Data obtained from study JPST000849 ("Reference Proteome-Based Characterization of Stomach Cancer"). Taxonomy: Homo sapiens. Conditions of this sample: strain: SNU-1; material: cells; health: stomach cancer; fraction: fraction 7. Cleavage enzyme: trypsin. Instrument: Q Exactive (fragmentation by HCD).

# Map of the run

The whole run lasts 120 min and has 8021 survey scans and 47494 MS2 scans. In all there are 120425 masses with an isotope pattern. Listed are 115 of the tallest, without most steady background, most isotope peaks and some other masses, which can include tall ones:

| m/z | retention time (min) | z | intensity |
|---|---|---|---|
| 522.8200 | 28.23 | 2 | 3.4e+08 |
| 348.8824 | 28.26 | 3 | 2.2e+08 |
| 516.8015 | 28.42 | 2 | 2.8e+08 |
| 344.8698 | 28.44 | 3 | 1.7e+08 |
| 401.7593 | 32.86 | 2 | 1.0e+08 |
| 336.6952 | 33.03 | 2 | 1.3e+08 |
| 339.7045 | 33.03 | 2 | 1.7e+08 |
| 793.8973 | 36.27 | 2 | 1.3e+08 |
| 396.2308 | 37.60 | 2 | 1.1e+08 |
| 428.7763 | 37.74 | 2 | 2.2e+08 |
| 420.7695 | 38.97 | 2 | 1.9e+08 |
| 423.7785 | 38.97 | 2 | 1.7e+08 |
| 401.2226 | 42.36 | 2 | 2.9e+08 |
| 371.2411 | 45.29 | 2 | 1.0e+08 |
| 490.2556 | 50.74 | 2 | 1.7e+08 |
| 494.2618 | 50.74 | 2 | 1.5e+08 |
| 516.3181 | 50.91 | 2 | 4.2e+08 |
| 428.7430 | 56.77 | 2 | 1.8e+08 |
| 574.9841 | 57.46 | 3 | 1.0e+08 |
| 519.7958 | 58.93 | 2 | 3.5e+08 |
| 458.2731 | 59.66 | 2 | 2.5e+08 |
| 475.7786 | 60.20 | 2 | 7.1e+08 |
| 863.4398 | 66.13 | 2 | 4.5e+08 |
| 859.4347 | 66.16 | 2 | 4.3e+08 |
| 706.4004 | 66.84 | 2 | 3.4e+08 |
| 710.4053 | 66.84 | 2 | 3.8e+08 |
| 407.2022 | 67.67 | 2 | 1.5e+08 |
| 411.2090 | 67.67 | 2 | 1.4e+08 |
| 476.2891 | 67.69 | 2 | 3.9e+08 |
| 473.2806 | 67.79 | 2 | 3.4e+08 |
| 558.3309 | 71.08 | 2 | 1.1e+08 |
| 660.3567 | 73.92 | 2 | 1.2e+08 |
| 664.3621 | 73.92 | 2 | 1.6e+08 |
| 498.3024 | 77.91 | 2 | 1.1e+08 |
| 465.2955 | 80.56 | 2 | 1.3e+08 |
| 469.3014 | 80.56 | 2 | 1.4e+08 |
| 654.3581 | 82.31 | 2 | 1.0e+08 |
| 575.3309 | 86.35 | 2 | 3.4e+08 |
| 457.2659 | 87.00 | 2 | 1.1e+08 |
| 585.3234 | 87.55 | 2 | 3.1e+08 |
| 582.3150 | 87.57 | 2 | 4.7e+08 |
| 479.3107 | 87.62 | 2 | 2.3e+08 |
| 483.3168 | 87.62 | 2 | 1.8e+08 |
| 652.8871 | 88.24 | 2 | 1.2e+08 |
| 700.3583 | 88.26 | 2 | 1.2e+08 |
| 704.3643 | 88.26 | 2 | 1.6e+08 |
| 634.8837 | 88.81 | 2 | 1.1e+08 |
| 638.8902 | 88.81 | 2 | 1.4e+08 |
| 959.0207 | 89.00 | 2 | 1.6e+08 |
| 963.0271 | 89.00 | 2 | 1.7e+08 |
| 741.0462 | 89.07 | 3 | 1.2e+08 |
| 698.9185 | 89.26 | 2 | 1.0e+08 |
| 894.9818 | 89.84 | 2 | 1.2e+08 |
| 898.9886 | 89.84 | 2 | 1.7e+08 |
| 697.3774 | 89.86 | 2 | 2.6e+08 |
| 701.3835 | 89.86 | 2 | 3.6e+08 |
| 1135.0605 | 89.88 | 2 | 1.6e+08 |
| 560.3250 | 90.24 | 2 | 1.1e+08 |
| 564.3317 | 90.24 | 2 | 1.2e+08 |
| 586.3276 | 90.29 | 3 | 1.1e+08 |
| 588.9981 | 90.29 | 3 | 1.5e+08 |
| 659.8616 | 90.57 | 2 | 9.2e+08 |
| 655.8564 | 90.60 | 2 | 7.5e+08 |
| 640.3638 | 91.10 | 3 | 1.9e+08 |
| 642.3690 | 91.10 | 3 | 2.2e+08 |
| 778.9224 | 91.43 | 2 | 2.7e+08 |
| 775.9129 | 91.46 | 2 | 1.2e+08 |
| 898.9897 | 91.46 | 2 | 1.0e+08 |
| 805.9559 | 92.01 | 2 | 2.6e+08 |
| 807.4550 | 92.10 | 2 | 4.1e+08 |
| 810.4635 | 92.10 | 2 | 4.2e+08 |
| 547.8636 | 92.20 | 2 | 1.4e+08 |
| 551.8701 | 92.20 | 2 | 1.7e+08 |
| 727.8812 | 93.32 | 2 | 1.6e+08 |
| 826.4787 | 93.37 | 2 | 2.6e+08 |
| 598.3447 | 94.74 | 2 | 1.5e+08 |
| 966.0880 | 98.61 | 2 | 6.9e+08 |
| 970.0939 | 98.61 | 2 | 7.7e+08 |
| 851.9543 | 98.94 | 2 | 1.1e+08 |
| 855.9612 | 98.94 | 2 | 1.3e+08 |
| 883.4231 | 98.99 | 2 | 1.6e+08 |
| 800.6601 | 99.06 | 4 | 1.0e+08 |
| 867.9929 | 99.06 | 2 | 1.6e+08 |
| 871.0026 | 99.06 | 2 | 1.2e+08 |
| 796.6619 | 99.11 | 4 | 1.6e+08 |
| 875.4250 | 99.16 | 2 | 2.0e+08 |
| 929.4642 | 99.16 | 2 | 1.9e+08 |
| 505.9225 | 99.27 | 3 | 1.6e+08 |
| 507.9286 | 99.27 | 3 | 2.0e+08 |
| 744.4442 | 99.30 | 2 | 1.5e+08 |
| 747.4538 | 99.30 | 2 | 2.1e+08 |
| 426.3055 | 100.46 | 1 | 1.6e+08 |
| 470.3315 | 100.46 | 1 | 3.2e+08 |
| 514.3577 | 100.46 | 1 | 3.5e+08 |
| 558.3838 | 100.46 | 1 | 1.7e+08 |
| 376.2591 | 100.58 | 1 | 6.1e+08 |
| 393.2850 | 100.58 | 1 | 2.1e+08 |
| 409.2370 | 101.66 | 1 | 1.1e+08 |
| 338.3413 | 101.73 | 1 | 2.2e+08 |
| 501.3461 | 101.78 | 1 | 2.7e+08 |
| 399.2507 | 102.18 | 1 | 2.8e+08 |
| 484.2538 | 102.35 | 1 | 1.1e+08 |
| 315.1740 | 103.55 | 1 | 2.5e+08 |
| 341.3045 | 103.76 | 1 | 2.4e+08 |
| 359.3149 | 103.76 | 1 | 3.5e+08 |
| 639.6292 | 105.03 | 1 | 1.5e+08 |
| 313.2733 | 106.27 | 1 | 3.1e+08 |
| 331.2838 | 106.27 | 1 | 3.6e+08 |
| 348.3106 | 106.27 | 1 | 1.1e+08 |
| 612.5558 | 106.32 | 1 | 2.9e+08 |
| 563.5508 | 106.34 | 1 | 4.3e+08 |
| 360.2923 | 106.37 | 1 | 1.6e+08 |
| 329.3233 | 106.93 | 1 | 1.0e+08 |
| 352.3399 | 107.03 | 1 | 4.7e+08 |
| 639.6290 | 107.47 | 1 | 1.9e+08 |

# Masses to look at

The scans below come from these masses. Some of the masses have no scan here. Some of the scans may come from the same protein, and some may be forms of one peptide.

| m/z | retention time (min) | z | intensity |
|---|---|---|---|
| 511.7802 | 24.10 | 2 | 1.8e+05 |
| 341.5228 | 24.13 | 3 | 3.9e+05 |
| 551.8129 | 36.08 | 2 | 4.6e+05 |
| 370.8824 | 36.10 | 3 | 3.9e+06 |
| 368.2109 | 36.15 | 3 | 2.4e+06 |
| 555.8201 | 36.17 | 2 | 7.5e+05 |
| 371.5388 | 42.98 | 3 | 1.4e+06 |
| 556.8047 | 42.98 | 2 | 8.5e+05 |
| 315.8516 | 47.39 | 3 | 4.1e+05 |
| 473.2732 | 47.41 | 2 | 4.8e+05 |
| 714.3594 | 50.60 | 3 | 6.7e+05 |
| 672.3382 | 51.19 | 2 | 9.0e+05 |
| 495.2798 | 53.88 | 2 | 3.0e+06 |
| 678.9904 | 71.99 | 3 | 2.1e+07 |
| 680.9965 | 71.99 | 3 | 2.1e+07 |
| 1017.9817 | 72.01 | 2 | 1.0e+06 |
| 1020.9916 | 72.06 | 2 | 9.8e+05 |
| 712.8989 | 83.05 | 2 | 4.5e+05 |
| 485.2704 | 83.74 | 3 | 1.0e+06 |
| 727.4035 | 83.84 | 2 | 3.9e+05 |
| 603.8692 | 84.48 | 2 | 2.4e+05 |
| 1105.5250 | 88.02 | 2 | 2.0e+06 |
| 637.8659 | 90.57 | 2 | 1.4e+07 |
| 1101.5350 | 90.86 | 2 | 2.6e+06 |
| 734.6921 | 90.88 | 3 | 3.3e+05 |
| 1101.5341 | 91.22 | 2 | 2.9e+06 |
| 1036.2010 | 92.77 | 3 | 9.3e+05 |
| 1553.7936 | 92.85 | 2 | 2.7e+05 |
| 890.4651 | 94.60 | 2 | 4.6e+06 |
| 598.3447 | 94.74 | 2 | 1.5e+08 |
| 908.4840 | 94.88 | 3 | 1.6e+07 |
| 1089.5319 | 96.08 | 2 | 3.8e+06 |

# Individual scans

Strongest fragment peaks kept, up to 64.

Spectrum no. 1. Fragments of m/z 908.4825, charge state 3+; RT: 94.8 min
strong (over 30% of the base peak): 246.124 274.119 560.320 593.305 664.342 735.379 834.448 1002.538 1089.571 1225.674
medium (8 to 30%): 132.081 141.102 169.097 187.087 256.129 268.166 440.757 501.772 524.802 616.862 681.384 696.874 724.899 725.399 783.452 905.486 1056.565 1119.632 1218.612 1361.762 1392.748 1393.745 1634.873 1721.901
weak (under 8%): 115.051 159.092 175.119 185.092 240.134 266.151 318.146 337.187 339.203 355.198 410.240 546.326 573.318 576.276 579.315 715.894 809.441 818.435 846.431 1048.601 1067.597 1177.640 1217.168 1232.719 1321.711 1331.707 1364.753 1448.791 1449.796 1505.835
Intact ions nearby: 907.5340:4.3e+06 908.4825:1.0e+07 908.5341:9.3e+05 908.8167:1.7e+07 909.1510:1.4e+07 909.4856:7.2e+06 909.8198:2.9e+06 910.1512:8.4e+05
Interpretation: SWPGYVRPLPPAAIESPAVAAPAYSR
Match confidence: 99%
Protein: Heat shock protein beta-1 (HSPB1, P04792)
Peak annotations: 175.119 y1; 593.305 y5; 664.342 y6; 735.379 y7; 834.448 y8; 905.486 y9; 1002.538 y10; 501.772 y10^2+; 1089.571 y11; 1218.612 y12; 1331.707 y13; 1225.674 y24^2+; 274.119 b2; 846.431 b7; 1056.565 b9; 1321.711 b12; 1392.748 b13; 696.874 b13^2+; 1505.835 b14; 1634.873 b15; 1721.901 b16; 576.276 y5-NH3; 246.124 a2; 818.435 a7; 1364.753 a13; 141.102 PA-CO internal; 169.097 PA internal; 185.092 SP internal; 240.134 PAA internal; 256.129 SPA internal; 266.151 PPA internal; 268.166 PAV internal; 318.146 PGY internal; 337.187 PPAA internal; 339.203 PAVA internal; 355.198 SPAV internal; 410.240 PAVAA internal; 573.318 PGYVR internal; 579.315 PPAAIE internal; 159.092 Imm-W; 1393.745 b13 isotope

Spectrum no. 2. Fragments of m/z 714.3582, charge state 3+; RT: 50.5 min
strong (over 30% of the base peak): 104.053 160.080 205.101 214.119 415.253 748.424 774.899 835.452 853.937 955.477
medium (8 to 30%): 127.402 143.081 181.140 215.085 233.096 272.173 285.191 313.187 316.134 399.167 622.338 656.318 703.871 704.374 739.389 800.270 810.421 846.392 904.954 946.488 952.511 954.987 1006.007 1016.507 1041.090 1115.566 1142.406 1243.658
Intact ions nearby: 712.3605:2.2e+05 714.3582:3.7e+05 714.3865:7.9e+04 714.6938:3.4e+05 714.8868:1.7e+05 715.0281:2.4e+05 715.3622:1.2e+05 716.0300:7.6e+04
Interpretation: MTTTSAAAYGTHLSPHVPHR[+6.0201]
Match confidence: 99%
Protein: Integrin beta-4 (ITGB4, P16144)
Peak annotations: 181.140 y1; 415.253 y3; 748.424 y6; 835.452 y7; 1243.658 y11; 622.338 y11^2+; 703.871 y12^2+; 739.389 y13^2+; 774.899 y14^2+; 810.421 y15^2+; 853.937 y16^2+; 954.987 y18^2+; 233.096 b2; 946.488 y18-NH3^2+; 215.085 b2-H2O; 316.134 b3-H2O; 205.101 a2; 143.081 AA internal; 214.119 AAA internal; 104.053 Imm-M; 704.374 y12^2+ isotope

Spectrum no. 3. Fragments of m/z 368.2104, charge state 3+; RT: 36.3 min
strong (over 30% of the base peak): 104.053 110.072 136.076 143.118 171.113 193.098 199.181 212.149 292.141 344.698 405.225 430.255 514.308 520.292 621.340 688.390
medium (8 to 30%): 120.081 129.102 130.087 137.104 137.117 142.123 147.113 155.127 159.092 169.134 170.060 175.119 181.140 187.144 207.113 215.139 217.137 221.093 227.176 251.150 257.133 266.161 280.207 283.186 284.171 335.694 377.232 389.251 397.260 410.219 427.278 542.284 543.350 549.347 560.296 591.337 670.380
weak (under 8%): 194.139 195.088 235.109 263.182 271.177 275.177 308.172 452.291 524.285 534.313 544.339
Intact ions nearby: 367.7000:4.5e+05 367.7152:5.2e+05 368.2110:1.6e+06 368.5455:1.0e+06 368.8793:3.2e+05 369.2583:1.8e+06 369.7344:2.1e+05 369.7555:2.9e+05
Interpretation: IGIMPGHIHK
Match confidence: 99%
Protein: Succinate--CoA ligase [ADP/GDP-forming] subunit alpha, mitochondrial (SUCLG1, P53597)
Peak annotations: 147.113 y1; 284.171 y2; 397.260 y3; 534.313 y4; 591.337 y5; 688.390 y6; 344.698 y6^2+; 410.219 y7^2+; 171.113 b2; 129.102 y1-H2O; 130.087 y1-NH3; 266.161 y2-H2O; 143.118 a2; 292.141 PGH internal; 308.172 GHI internal; 405.225 PGHI internal; 542.284 PGHIH internal; 104.053 Imm-M; 110.072 Imm-H

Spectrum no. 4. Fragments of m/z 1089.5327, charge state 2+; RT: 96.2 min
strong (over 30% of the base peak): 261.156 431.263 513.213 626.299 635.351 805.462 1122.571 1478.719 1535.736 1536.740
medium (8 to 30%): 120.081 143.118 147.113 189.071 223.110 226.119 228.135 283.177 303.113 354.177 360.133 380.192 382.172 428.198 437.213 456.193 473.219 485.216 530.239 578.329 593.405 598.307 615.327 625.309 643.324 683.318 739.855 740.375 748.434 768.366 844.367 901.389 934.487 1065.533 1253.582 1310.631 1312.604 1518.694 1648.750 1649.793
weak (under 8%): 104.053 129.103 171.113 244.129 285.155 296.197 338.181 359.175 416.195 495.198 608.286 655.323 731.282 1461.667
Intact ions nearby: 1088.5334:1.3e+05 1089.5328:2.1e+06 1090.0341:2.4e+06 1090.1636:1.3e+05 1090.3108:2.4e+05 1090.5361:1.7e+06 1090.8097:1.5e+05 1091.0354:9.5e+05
Interpretation: GIGMGNIGPAGMGMEGIGFGINK
Match confidence: 99%
Protein: Heterogeneous nuclear ribonucleoprotein M (HNRNPM, P52272)
Peak annotations: 147.113 y1; 261.156 y2; 431.263 y4; 578.329 y5; 635.351 y6; 748.434 y7; 805.462 y8; 934.487 y9; 1065.533 y10; 1122.571 y11; 1253.582 y12; 1310.631 y13; 1478.719 y15; 739.855 y15^2+; 1535.736 y16; 768.366 y16^2+; 171.113 b2; 228.135 b3; 359.175 b4; 416.195 b5; 530.239 b6; 643.324 b7; 129.103 y1-H2O; 244.129 y2-NH3; 1461.667 y15-NH3; 1518.694 y16-NH3; 513.213 b6-NH3; 625.309 b7-H2O; 626.299 b7-NH3; 683.318 b8-NH3; 143.118 a2; 615.327 a7; 189.071 GM internal; 226.119 GPA internal; 285.155 GNI internal; 303.113 MGN internal; 360.133 GMGN internal; 104.053 Imm-M; 120.081 Imm-F; 1536.740 y16 isotope

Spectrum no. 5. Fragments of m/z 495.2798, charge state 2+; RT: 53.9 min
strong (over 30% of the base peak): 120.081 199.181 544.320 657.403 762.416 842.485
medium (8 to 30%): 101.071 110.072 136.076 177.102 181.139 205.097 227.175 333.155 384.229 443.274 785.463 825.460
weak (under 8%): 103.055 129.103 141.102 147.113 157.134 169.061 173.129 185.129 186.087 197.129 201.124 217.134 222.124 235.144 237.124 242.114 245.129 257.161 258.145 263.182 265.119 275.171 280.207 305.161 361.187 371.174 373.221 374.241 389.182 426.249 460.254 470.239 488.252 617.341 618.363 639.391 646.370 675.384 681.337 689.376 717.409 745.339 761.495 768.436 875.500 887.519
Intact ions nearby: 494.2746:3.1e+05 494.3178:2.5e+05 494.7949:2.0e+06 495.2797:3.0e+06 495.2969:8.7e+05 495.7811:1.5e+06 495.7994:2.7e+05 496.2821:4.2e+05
Interpretation: FGQLTYVR[+6.0201]
Match confidence: 99%
Protein: Elongation factor G, mitochondrial (GFM1, Q96RP9)
Peak annotations: 181.139 y1; 280.207 y2; 443.274 y3; 544.320 y4; 657.403 y5; 785.463 y6; 842.485 y7; 205.097 b2; 333.155 b3; 263.182 y2-NH3; 426.249 y3-NH3; 639.391 y5-H2O; 768.436 y6-NH3; 384.229 y6-H2O^2+; 825.460 y7-NH3; 177.102 a2; 305.161 a3; 186.087 GQ internal; 237.124 TY-CO internal; 265.119 TY internal; 101.071 Imm-Q; 120.081 Imm-F; 136.076 Imm-Y

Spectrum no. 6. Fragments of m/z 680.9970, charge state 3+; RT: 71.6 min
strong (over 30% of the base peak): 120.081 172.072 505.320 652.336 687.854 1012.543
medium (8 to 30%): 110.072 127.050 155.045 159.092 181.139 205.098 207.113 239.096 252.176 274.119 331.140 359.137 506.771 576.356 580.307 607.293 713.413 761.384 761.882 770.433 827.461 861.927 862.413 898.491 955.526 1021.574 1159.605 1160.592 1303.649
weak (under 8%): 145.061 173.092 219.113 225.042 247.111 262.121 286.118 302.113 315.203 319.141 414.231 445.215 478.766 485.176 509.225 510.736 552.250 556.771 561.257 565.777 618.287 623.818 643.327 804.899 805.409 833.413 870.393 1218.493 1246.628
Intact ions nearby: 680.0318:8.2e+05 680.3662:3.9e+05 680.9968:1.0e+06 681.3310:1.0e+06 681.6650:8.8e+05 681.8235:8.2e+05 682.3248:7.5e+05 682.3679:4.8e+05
Interpretation: GNFGGSFAGSFGGAGGHAPGVAR[+6.0201]
Match confidence: 99%
Protein: Heterogeneous nuclear ribonucleoprotein M (HNRNPM, P52272)
Peak annotations: 181.139 y1; 252.176 y2; 505.320 y5; 576.356 y6; 713.413 y7; 770.433 y8; 827.461 y9; 414.231 y9^2+; 898.491 y10; 955.526 y11; 1012.543 y12; 506.771 y12^2+; 1159.605 y13; 580.307 y13^2+; 1246.628 y14; 623.818 y14^2+; 1303.649 y15; 652.336 y15^2+; 687.854 y16^2+; 761.384 y17^2+; 804.899 y18^2+; 833.413 y19^2+; 861.927 y20^2+; 172.072 b2; 319.141 b3; 643.327 y15-H2O^2+; 155.045 b2-NH3; 302.113 b3-NH3; 359.137 b4-NH3; 127.050 GS-H2O internal; 145.061 GS internal; 205.098 FG internal; 219.113 FA internal; 262.121 NF internal; 110.072 Imm-H; 120.081 Imm-F; 761.882 y17^2+ isotope

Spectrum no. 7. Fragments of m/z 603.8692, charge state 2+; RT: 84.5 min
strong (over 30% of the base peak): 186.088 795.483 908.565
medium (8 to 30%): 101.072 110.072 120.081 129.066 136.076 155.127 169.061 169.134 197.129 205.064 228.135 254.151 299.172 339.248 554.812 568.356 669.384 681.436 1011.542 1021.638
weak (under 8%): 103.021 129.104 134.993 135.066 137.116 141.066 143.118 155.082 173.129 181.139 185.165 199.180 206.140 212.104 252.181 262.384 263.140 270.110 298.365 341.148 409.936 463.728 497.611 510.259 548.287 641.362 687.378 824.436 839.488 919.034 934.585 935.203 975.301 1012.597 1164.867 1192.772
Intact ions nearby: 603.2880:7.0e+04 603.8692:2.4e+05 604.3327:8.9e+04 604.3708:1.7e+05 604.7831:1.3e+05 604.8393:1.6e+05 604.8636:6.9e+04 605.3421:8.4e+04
Interpretation: GQILNLTQALK[+8.0142]
Match confidence: 99%
Protein: Phosphatidylinositol 4-kinase type 2-alpha (PI4K2A, Q9BTU6)
Peak annotations: 155.127 y1; 339.248 y3; 568.356 y5; 681.436 y6; 795.483 y7; 908.565 y8; 186.088 b2; 299.172 b3; 137.116 y1-H2O; 169.061 b2-NH3; 228.135 LN internal; 101.072 Imm-Q

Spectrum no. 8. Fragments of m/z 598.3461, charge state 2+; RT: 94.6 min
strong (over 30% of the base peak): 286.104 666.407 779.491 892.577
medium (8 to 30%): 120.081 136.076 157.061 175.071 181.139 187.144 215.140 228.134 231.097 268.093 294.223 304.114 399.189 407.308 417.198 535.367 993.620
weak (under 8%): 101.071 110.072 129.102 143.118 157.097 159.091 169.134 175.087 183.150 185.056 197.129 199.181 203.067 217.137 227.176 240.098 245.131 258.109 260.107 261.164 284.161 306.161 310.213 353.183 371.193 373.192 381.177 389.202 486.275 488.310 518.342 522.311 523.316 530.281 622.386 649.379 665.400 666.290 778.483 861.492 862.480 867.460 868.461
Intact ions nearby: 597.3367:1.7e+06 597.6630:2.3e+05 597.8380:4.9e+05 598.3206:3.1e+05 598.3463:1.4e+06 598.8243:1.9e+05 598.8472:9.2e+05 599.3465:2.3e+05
Interpretation: no peptide assigned

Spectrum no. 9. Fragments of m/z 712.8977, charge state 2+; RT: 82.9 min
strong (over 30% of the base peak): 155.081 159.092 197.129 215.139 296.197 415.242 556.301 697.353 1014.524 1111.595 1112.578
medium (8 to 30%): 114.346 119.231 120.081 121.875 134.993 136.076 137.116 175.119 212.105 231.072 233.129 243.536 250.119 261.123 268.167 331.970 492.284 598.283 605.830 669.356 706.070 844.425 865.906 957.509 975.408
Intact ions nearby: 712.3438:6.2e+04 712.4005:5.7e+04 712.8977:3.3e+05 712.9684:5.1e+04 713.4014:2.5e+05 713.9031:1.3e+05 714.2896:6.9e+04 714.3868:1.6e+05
Interpretation: LTVPGLSENVPYK[+8.0142]
Match confidence: 99%
Protein: Integrin beta-4 (ITGB4, P16144)
Peak annotations: 415.242 y3; 844.425 y7; 957.509 y8; 1014.524 y9; 1111.595 y10; 556.301 y10^2+; 605.830 y11^2+; 215.139 b2; 137.116 y1-H2O; 197.129 b2-H2O; 296.197 b3-H2O; 155.081 PG internal; 233.129 PY-CO internal; 261.123 PY internal; 268.167 PGL internal; 598.283 PGLSEN internal; 136.076 Imm-Y

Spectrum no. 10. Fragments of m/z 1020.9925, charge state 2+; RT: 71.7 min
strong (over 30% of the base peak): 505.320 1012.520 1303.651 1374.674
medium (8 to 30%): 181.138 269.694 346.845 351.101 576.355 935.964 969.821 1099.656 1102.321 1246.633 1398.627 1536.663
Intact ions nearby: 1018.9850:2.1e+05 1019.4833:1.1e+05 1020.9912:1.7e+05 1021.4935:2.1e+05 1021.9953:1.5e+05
The same neutral mass as scan 6, in a different charge state and at about the same time. Shared peaks include scan 6's y1, y5, y6, y12, y14 and y15.
Interpretation: GNFGGSFAGSFGGAGGHAPGVAR[+6.0201]
Match confidence: 90%
Protein: Heterogeneous nuclear ribonucleoprotein M (HNRNPM, P52272)
Peak annotations: 181.138 y1; 505.320 y5; 576.355 y6; 1012.520 y12; 1246.633 y14; 1303.651 y15; 1374.674 y16; 1536.663 b18

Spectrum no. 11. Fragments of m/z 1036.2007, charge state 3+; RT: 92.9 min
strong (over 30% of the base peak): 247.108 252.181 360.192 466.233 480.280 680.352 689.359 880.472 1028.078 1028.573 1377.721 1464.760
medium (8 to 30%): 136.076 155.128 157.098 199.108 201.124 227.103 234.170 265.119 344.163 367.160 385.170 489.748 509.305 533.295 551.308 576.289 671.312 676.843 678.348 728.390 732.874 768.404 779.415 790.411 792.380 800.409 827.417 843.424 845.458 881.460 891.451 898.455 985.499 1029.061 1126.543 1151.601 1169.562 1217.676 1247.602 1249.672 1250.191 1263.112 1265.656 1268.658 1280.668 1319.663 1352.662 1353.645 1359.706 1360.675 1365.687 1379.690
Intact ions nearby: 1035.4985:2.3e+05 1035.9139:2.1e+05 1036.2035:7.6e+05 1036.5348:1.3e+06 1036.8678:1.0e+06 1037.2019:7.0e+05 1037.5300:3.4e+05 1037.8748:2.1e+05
Interpretation: YTLPPGVDPTQVSSSLSPEGTLTVEAPMPK[+8.0142]
Match confidence: 99%
Protein: Heat shock protein beta-1 (HSPB1, P04792)
Peak annotations: 155.128 y1; 252.181 y2; 480.280 y4; 551.308 y5; 680.352 y6; 779.415 y7; 880.472 y8; 1151.601 y11; 1280.668 y12; 1377.721 y13; 689.359 y13^2+; 1464.760 y14; 732.874 y14^2+; 265.119 b2; 728.390 b7; 843.424 b8; 1169.562 b11; 1268.658 b12; 234.170 y2-H2O; 1359.706 y13-H2O; 1360.675 y13-NH3; 247.108 b2-H2O; 360.192 b3-H2O; 157.098 GV internal; 199.108 PT internal; 201.124 SL internal; 227.103 PE internal; 385.170 PEGT internal; 466.233 PPGVD internal; 136.076 Imm-Y

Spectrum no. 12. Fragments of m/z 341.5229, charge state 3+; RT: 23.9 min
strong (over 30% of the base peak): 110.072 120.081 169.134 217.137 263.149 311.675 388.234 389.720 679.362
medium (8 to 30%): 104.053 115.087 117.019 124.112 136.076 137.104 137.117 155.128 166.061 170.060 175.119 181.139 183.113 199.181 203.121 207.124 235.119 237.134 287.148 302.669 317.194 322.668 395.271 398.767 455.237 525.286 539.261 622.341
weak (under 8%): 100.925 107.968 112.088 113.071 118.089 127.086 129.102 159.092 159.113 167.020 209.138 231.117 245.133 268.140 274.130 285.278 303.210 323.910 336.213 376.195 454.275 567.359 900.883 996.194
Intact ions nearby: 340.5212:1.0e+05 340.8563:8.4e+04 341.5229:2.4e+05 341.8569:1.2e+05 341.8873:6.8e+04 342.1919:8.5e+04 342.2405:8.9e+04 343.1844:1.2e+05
Interpretation: LMVGPHAAAR
Match confidence: 99%
Protein: Cancer/testis antigen 47A (CT47A1, Q5JQC4)
Peak annotations: 175.119 y1; 317.194 y3; 388.234 y4; 525.286 y5; 263.149 y5^2+; 622.341 y6; 311.675 y6^2+; 679.362 y7; 389.720 y8^2+; 455.237 y9^2+; 245.133 b2; 217.137 a2; 203.121 MV-CO internal; 207.124 PH-CO internal; 231.117 MV internal; 235.119 PH internal; 104.053 Imm-M; 110.072 Imm-H; 112.088 Imm-R-NH3

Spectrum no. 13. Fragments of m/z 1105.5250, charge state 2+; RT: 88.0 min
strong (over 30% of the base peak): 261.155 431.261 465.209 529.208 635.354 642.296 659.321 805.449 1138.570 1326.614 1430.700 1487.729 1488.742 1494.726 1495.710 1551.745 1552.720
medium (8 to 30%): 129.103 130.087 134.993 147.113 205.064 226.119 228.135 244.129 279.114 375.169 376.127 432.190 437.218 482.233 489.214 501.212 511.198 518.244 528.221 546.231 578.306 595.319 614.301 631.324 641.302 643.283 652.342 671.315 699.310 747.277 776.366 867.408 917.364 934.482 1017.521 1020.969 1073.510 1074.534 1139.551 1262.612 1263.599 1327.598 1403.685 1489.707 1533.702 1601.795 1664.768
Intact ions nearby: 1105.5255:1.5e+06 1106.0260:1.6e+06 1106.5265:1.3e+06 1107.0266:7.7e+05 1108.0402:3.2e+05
Compared with scan 4, the neutral mass is about 31.98 Da heavier. Recurring here: scan 4's b3, y1, y2, y4, y6, y8 and y9.
Interpretation: GIGM[+15.9949]GNIGPAGMGM[+15.9949]EGIGFGINK
Match confidence: 95%
Protein: Heterogeneous nuclear ribonucleoprotein M (HNRNPM, P52272)
Peak annotations: 147.113 y1; 261.155 y2; 431.261 y4; 635.354 y6; 805.449 y8; 934.482 y9; 1138.570 y11; 1326.614 y13; 1494.726 y15; 1551.745 y16; 776.366 y16^2+; 228.135 b3; 375.169 b4; 432.190 b5; 546.231 b6; 659.321 b7; 129.103 y1-H2O; 130.087 y1-NH3; 244.129 y2-NH3; 1262.612 y13-CH4SO; 1430.700 y15-CH4SO; 1487.729 y16-CH4SO; 1533.702 y16-H2O; 482.233 b6-CH4SO; 528.221 b6-H2O; 529.208 b6-NH3; 595.319 b7-CH4SO; 641.302 b7-H2O; 642.296 b7-NH3; 652.342 b8-CH4SO; 699.310 b8-NH3; 867.408 b10-NH3; 631.324 a7; 205.064 GM[+15.9949] internal; 226.119 GPA internal; 376.127 GM[+15.9949]GN internal; 1488.742 y16-CH4SO isotope

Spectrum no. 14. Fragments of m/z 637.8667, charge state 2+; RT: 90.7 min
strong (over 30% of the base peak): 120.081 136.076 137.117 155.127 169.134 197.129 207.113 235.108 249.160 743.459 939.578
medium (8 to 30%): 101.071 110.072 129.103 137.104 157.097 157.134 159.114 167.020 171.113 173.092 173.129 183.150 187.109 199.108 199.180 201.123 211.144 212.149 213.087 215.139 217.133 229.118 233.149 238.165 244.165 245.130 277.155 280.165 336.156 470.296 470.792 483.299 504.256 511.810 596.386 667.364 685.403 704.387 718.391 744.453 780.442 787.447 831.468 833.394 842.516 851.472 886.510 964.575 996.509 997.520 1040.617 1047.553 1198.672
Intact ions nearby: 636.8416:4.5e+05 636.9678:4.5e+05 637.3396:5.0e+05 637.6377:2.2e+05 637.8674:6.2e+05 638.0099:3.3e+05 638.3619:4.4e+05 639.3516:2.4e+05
Interpretation: SFTPVFLGSALK[+8.0142]
Match confidence: 99%
Protein: Elongation factor G, mitochondrial (GFM1, Q96RP9)
Peak annotations: 155.127 y1; 483.299 y5; 596.386 y6; 743.459 y7; 842.516 y8; 939.578 y9; 470.296 y9^2+; 1040.617 y10; 235.108 b2; 336.156 b3; 137.117 y1-H2O; 511.810 y10-H2O^2+; 207.113 a2; 120.081 Imm-F

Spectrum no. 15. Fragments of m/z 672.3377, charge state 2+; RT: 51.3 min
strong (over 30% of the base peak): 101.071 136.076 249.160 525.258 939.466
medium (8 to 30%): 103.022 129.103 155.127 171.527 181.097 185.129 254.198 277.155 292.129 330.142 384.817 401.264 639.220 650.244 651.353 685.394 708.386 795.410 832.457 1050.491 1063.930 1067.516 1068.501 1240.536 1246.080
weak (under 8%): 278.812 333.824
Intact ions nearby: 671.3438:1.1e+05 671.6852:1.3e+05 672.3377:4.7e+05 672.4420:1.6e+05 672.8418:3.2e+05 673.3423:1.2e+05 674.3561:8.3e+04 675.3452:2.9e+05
Interpretation: IYQGSSGSYFVK[+8.0142]
Match confidence: 99%
Protein: Phosphatidylinositol 4-kinase type 2-alpha (PI4K2A, Q9BTU6)
Peak annotations: 155.127 y1; 254.198 y2; 401.264 y3; 651.353 y5; 708.386 y6; 795.410 y7; 939.466 y9; 1067.516 y10; 277.155 b2; 1050.491 y10-NH3; 525.258 y10-H2O^2+; 249.160 a2; 292.129 YQ internal; 101.071 Imm-Q; 136.076 Imm-Y

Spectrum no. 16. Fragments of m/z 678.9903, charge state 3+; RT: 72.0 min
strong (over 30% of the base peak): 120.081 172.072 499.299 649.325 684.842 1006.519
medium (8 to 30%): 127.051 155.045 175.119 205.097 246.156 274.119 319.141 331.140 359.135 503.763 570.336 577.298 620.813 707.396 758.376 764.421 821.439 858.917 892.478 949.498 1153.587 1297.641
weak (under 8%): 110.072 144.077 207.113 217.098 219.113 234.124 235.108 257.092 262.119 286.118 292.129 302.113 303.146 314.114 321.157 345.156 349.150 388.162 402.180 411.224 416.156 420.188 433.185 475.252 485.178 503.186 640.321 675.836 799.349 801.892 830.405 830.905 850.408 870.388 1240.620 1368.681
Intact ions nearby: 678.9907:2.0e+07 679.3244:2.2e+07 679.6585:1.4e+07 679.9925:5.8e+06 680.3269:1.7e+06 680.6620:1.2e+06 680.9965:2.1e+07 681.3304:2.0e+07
Compared with scan 6, this peptide measures about 6.02 Da lighter. The peaks in common include that scan's b2 and b3. Moved by the same mass: scan 6's y1 to 175.119, y2 to 246.156, y5 to 499.299, y6 to 570.336, y7 to 707.396.
Interpretation: GNFGGSFAGSFGGAGGHAPGVAR
Match confidence: 99%
Protein: Heterogeneous nuclear ribonucleoprotein M (HNRNPM, P52272)
Peak annotations: 175.119 y1; 246.156 y2; 499.299 y5; 570.336 y6; 707.396 y7; 764.421 y8; 821.439 y9; 411.224 y9^2+; 892.478 y10; 949.498 y11; 475.252 y11^2+; 1006.519 y12; 503.763 y12^2+; 1153.587 y13; 577.298 y13^2+; 1240.620 y14; 620.813 y14^2+; 1297.641 y15; 649.325 y15^2+; 1368.681 y16; 684.842 y16^2+; 758.376 y17^2+; 801.892 y18^2+; 830.405 y19^2+; 858.917 y20^2+; 172.072 b2; 319.141 b3; 433.185 b5; 640.321 y15-H2O^2+; 675.836 y16-H2O^2+; 850.408 y20-NH3^2+; 155.045 b2-NH3; 302.113 b3-NH3; 359.135 b4-NH3; 416.156 b5-NH3; 503.186 b6-NH3; 144.077 a2; 205.097 FG internal; 207.113 SF-CO internal; 217.098 SF-H2O internal; 219.113 FA internal; 234.124 NF-CO internal; 235.108 SF internal; 262.119 NF internal; 274.119 GSF-H2O internal; 292.129 GSF internal; 349.150 FGGS internal; 110.072 Imm-H; 120.081 Imm-F; 830.905 y19^2+ isotope

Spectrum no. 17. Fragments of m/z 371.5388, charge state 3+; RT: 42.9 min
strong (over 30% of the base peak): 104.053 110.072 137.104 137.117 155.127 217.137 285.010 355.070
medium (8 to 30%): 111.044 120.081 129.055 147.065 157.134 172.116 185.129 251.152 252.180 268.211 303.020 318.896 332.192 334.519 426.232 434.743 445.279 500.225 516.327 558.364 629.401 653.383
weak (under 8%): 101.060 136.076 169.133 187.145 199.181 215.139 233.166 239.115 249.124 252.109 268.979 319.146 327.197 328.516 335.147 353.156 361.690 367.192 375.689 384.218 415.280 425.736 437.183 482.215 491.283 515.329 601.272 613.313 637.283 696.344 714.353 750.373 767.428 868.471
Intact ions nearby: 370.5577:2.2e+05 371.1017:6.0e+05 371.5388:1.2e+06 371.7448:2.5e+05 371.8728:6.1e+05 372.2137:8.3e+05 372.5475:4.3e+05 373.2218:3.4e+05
Interpretation: MLTNHTFIK[+8.0142]
Match confidence: 99%
Protein: Dual specificity mitogen-activated protein kinase kinase 2 (MAP2K2, P36507)
Peak annotations: 155.127 y1; 268.211 y2; 415.280 y3; 516.327 y4; 653.383 y5; 327.197 y5^2+; 767.428 y6; 384.218 y6^2+; 868.471 y7; 434.743 y7^2+; 491.283 y8^2+; 137.117 y1-H2O; 425.736 y7-H2O^2+; 426.232 y7-NH3^2+; 217.137 a2; 335.147 TNH-H2O internal; 353.156 TNH internal; 500.225 NHTF internal; 104.053 Imm-M; 110.072 Imm-H; 120.081 Imm-F

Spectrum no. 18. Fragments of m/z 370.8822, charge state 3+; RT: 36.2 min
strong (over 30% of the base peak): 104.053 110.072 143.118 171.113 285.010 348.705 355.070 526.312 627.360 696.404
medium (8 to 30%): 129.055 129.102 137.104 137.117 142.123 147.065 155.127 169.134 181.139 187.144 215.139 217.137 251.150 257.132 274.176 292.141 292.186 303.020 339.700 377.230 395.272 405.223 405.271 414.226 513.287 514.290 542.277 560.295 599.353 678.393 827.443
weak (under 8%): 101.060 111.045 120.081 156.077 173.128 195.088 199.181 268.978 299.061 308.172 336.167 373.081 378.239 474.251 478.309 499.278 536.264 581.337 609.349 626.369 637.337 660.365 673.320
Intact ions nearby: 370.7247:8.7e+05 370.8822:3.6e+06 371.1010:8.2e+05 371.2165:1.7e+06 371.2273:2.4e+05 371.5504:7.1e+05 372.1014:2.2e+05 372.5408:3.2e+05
Relative to scan 3, the neutral mass is about 8.02 Da heavier. Shared peaks include scan 3's b2. Moved by the same mass: that scan's y1 to 155.127, y2 to 292.186, y3 to 405.271, y5 to 599.353, y6 to 696.404.
Interpretation: IGIMPGHIHK[+8.0142]
Match confidence: 99%
Protein: Succinate--CoA ligase [ADP/GDP-forming] subunit alpha, mitochondrial (SUCLG1, P53597)
Peak annotations: 155.127 y1; 292.186 y2; 405.271 y3; 599.353 y5; 696.404 y6; 348.705 y6^2+; 827.443 y7; 414.226 y7^2+; 499.278 y9^2+; 171.113 b2; 137.117 y1-H2O; 274.176 y2-H2O; 143.118 a2; 292.141 PGH internal; 308.172 GHI internal; 405.223 PGHI internal; 104.053 Imm-M; 110.072 Imm-H

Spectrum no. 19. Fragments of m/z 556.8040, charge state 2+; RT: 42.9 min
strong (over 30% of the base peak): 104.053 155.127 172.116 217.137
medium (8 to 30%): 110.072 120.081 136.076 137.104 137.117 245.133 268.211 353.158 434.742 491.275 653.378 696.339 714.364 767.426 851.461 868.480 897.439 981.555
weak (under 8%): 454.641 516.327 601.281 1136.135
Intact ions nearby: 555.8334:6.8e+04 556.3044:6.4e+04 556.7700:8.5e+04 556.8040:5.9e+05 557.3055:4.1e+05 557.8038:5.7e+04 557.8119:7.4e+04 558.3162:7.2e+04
The same neutral mass as scan 17, at another charge and at about the same time. Shared peaks include scan 17's y1, y2, y4, y5, y6, y7, y7^2+ and y8^2+.
Interpretation: MLTNHTFIK[+8.0142]
Match confidence: 99%
Protein: Dual specificity mitogen-activated protein kinase kinase 2 (MAP2K2, P36507)
Peak annotations: 155.127 y1; 268.211 y2; 516.327 y4; 653.378 y5; 767.426 y6; 868.480 y7; 434.742 y7^2+; 981.555 y8; 491.275 y8^2+; 245.133 b2; 137.117 y1-H2O; 851.461 y7-NH3; 217.137 a2; 353.158 TNH internal; 104.053 Imm-M; 110.072 Imm-H; 120.081 Imm-F

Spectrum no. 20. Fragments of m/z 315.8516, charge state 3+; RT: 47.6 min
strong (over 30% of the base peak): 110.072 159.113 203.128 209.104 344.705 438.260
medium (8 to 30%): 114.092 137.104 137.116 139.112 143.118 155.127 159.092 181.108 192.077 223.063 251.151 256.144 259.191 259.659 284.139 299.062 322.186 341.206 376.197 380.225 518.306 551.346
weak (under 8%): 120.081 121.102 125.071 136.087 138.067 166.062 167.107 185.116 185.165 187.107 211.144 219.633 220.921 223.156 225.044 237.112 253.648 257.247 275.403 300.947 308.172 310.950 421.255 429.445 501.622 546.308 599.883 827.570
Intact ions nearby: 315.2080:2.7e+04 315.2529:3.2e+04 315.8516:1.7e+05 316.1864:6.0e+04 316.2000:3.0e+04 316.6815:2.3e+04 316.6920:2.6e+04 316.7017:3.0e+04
Interpretation: SVAHLPWK[+8.0142]
Match confidence: 99%
Protein: Lipid scramblase CLPTM1L (CLPTM1L, Q96KA5)
Peak annotations: 155.127 y1; 341.206 y2; 438.260 y3; 219.633 y3^2+; 551.346 y4; 344.705 y5^2+; 380.225 y6^2+; 187.107 b2; 137.116 y1-H2O; 159.113 a2; 181.108 AH-CO internal; 209.104 AH internal; 211.144 LP internal; 223.156 HL-CO internal; 251.151 HL internal; 256.144 PW-CO internal; 284.139 PW internal; 308.172 VAH internal; 322.186 AHL internal; 421.255 VAHL internal; 110.072 Imm-H; 159.092 Imm-W

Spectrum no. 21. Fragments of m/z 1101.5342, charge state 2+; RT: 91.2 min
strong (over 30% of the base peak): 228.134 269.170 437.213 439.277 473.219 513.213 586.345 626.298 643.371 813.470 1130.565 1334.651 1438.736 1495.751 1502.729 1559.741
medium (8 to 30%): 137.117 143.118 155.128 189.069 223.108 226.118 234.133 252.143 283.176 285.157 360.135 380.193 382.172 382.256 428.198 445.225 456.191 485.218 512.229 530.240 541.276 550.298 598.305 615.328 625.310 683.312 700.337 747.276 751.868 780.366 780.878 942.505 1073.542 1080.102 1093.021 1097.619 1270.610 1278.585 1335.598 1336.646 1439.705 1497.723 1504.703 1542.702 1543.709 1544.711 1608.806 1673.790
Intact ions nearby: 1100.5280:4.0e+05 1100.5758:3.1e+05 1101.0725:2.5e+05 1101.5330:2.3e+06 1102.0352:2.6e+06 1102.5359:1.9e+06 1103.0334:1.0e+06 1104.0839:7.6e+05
Compared with scan 4, this peptide measures about 24.00 Da heavier. The peaks in common include that scan's b3 and b6. Shifted by that mass, divided by the ion's charge: scan 4's y13 to 1334.651, y15 to 1502.729, y15^2+ to 751.868, y16 to 1559.741, y16^2+ to 780.366.
Interpretation: GIGMGNIGPAGM[+15.9949]GMEGIGFGINK[+8.0142]
Match confidence: 98%
Protein: Heterogeneous nuclear ribonucleoprotein M (HNRNPM, P52272)
Peak annotations: 155.128 y1; 269.170 y2; 382.256 y3; 439.277 y4; 586.345 y5; 643.371 y6; 813.470 y8; 942.505 y9; 1073.542 y10; 1130.565 y11; 1334.651 y13; 1502.729 y15; 751.868 y15^2+; 1559.741 y16; 780.366 y16^2+; 228.134 b3; 530.240 b6; 700.337 b8; 137.117 y1-H2O; 252.143 y2-NH3; 1495.751 y16-CH4SO; 512.229 b6-H2O; 513.213 b6-NH3; 625.310 b7-H2O; 626.298 b7-NH3; 683.312 b8-NH3; 1542.702 b17-NH3; 143.118 a2; 1093.021 precursor-NH3^2+; 189.069 GM internal; 226.118 GPA internal; 285.157 GNI internal; 360.135 GMGN internal; 1543.709 b17-NH3 isotope; 1544.711 b17-NH3 2nd isotope

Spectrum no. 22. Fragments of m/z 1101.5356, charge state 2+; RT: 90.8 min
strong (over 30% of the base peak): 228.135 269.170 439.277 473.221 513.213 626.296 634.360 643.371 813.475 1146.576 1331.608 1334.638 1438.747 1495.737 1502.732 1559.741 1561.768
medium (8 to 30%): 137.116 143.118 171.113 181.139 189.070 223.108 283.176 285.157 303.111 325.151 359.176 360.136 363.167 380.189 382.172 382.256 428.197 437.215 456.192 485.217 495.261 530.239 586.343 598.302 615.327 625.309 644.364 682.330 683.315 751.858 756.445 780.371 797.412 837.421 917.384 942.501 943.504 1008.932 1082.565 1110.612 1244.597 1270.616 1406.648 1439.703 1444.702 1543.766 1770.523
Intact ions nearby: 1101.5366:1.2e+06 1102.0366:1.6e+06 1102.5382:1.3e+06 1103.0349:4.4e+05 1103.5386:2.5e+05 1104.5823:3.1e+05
Same precursor as scan 21 and at about the same time. A modification may sit on another residue here, which would move the fragments between the two sites. The peaks in common include scan 21's y6, y8, y9, y13, y15, y15^2+, y16 and y16^2+.
Interpretation: GIGMGNIGPAGMGM[+15.9949]EGIGFGINK[+8.0142]
Match confidence: 98%
Protein: Heterogeneous nuclear ribonucleoprotein M (HNRNPM, P52272)
Peak annotations: 269.170 y2; 382.256 y3; 439.277 y4; 586.343 y5; 643.371 y6; 756.445 y7; 813.475 y8; 942.501 y9; 1146.576 y11; 1334.638 y13; 1502.732 y15; 751.858 y15^2+; 1559.741 y16; 780.371 y16^2+; 171.113 b2; 228.135 b3; 359.176 b4; 530.239 b6; 797.412 b9; 137.116 y1-H2O; 513.213 b6-NH3; 625.309 b7-H2O; 626.296 b7-NH3; 682.330 b8-H2O; 683.315 b8-NH3; 143.118 a2; 189.070 GM internal; 285.157 GNI internal; 303.111 MGN internal; 360.136 GMGN internal; 943.504 y9 isotope

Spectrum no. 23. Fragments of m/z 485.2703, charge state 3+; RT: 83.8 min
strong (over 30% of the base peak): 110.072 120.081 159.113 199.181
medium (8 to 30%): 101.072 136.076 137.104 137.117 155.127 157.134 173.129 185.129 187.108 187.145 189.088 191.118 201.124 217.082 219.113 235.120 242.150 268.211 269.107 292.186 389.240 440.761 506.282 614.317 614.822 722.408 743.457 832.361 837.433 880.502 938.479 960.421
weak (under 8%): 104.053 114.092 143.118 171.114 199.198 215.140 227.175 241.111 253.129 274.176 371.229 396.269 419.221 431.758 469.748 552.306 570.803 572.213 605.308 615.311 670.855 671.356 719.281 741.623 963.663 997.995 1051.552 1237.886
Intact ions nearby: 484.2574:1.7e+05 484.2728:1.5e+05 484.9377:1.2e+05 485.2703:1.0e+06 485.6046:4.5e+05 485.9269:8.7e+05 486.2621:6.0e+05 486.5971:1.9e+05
Interpretation: LISEMHSFIQIK[+8.0142]
Match confidence: 99%
Protein: Gamma-interferon-inducible protein 16 (IFI16, Q16666)
Peak annotations: 155.127 y1; 268.211 y2; 396.269 y3; 743.457 y6; 880.502 y7; 440.761 y7^2+; 506.282 y8^2+; 570.803 y9^2+; 614.317 y10^2+; 670.855 y11^2+; 227.175 b2; 137.117 y1-H2O; 431.758 y7-H2O^2+; 605.308 y10-H2O^2+; 199.181 a2; 101.072 Imm-Q; 104.053 Imm-M; 110.072 Imm-H; 120.081 Imm-F; 614.822 y10^2+ isotope; 671.356 y11^2+ isotope

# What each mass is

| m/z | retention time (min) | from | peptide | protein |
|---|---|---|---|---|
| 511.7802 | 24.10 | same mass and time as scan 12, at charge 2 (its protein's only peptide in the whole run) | LMVGPHAAAR | CT47A1 (rests on one peptide) |
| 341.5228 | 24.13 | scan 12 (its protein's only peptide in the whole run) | LMVGPHAAAR | CT47A1 (rests on one peptide) |
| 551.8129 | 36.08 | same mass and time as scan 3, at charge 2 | IGIMPGHIHK | SUCLG1 |
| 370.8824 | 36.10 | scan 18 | IGIMPGHIHK[+8.0142] | SUCLG1 |
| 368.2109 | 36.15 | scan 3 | IGIMPGHIHK | SUCLG1 |
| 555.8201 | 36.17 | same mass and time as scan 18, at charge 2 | IGIMPGHIHK[+8.0142] | SUCLG1 |
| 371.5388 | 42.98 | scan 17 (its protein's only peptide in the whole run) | MLTNHTFIK[+8.0142] | MAP2K2 (rests on one peptide) |
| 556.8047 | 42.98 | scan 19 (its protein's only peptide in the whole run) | MLTNHTFIK[+8.0142] | MAP2K2 (rests on one peptide) |
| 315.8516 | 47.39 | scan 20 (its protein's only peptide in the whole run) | SVAHLPWK[+8.0142] | CLPTM1L (rests on one peptide) |
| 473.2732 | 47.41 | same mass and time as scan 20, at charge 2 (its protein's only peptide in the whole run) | SVAHLPWK[+8.0142] | CLPTM1L (rests on one peptide) |
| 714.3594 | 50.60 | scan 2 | MTTTSAAAYGTHLSPHVPHR[+6.0201] | ITGB4 |
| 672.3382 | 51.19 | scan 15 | IYQGSSGSYFVK[+8.0142] | PI4K2A |
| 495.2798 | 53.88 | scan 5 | FGQLTYVR[+6.0201] | GFM1 |
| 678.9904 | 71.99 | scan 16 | GNFGGSFAGSFGGAGGHAPGVAR | HNRNPM |
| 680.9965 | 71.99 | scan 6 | GNFGGSFAGSFGGAGGHAPGVAR[+6.0201] | HNRNPM |
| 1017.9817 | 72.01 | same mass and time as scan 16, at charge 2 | GNFGGSFAGSFGGAGGHAPGVAR | HNRNPM |
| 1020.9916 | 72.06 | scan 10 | GNFGGSFAGSFGGAGGHAPGVAR[+6.0201] | HNRNPM |
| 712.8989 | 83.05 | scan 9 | LTVPGLSENVPYK[+8.0142] | ITGB4 |
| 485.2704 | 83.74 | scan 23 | LISEMHSFIQIK[+8.0142] | IFI16 |
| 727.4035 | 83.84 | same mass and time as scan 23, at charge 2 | LISEMHSFIQIK[+8.0142] | IFI16 |
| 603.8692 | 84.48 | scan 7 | GQILNLTQALK[+8.0142] | PI4K2A |
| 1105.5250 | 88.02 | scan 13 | GIGM[+15.9949]GNIGPAGMGM[+15.9949]EGIGFGINK | HNRNPM |
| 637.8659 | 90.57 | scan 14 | SFTPVFLGSALK[+8.0142] | GFM1 |
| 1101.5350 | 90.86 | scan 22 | GIGMGNIGPAGMGM[+15.9949]EGIGFGINK[+8.0142] | HNRNPM |
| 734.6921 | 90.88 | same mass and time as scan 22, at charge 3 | GIGMGNIGPAGMGM[+15.9949]EGIGFGINK[+8.0142] | HNRNPM |
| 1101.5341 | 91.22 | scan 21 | GIGMGNIGPAGM[+15.9949]GMEGIGFGINK[+8.0142] | HNRNPM |
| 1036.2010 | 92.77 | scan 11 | YTLPPGVDPTQVSSSLSPEGTLTVEAPMPK[+8.0142] | HSPB1 |
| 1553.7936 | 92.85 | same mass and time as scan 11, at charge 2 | YTLPPGVDPTQVSSSLSPEGTLTVEAPMPK[+8.0142] | HSPB1 |
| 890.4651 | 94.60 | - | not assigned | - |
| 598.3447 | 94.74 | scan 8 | not assigned | - |
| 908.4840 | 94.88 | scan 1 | SWPGYVRPLPPAAIESPAVAAPAYSR | HSPB1 |
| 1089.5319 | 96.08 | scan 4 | GIGMGNIGPAGMGMEGIGFGINK | HNRNPM |

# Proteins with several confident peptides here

- Scans 1 and 11: 2 peptides of Heat shock protein beta-1 (HSPB1, P04792). These scans cover residues 50-75 and 142-171 of its 205 residues.
- Scans 2 and 9: 2 peptides of Integrin beta-4 (ITGB4, P16144). These scans cover residues 1461-1480 and 1701-1713 of its 1822 residues.
- Scans 4, 6, 10, 13, 16, 21 and 22: 2 peptides of Heterogeneous nuclear ribonucleoprotein M (HNRNPM, P52272). These scans cover residues 323-345 and 628-650 of its 730 residues.
- Scans 5 and 14: 2 peptides of Elongation factor G, mitochondrial (GFM1, Q96RP9). These scans cover residues 291-302 and 365-372 of its 751 residues.
- Scans 7 and 15: 2 peptides of Phosphatidylinositol 4-kinase type 2-alpha (PI4K2A, Q9BTU6). These scans cover residues 130-141 and 425-435 of its 479 residues.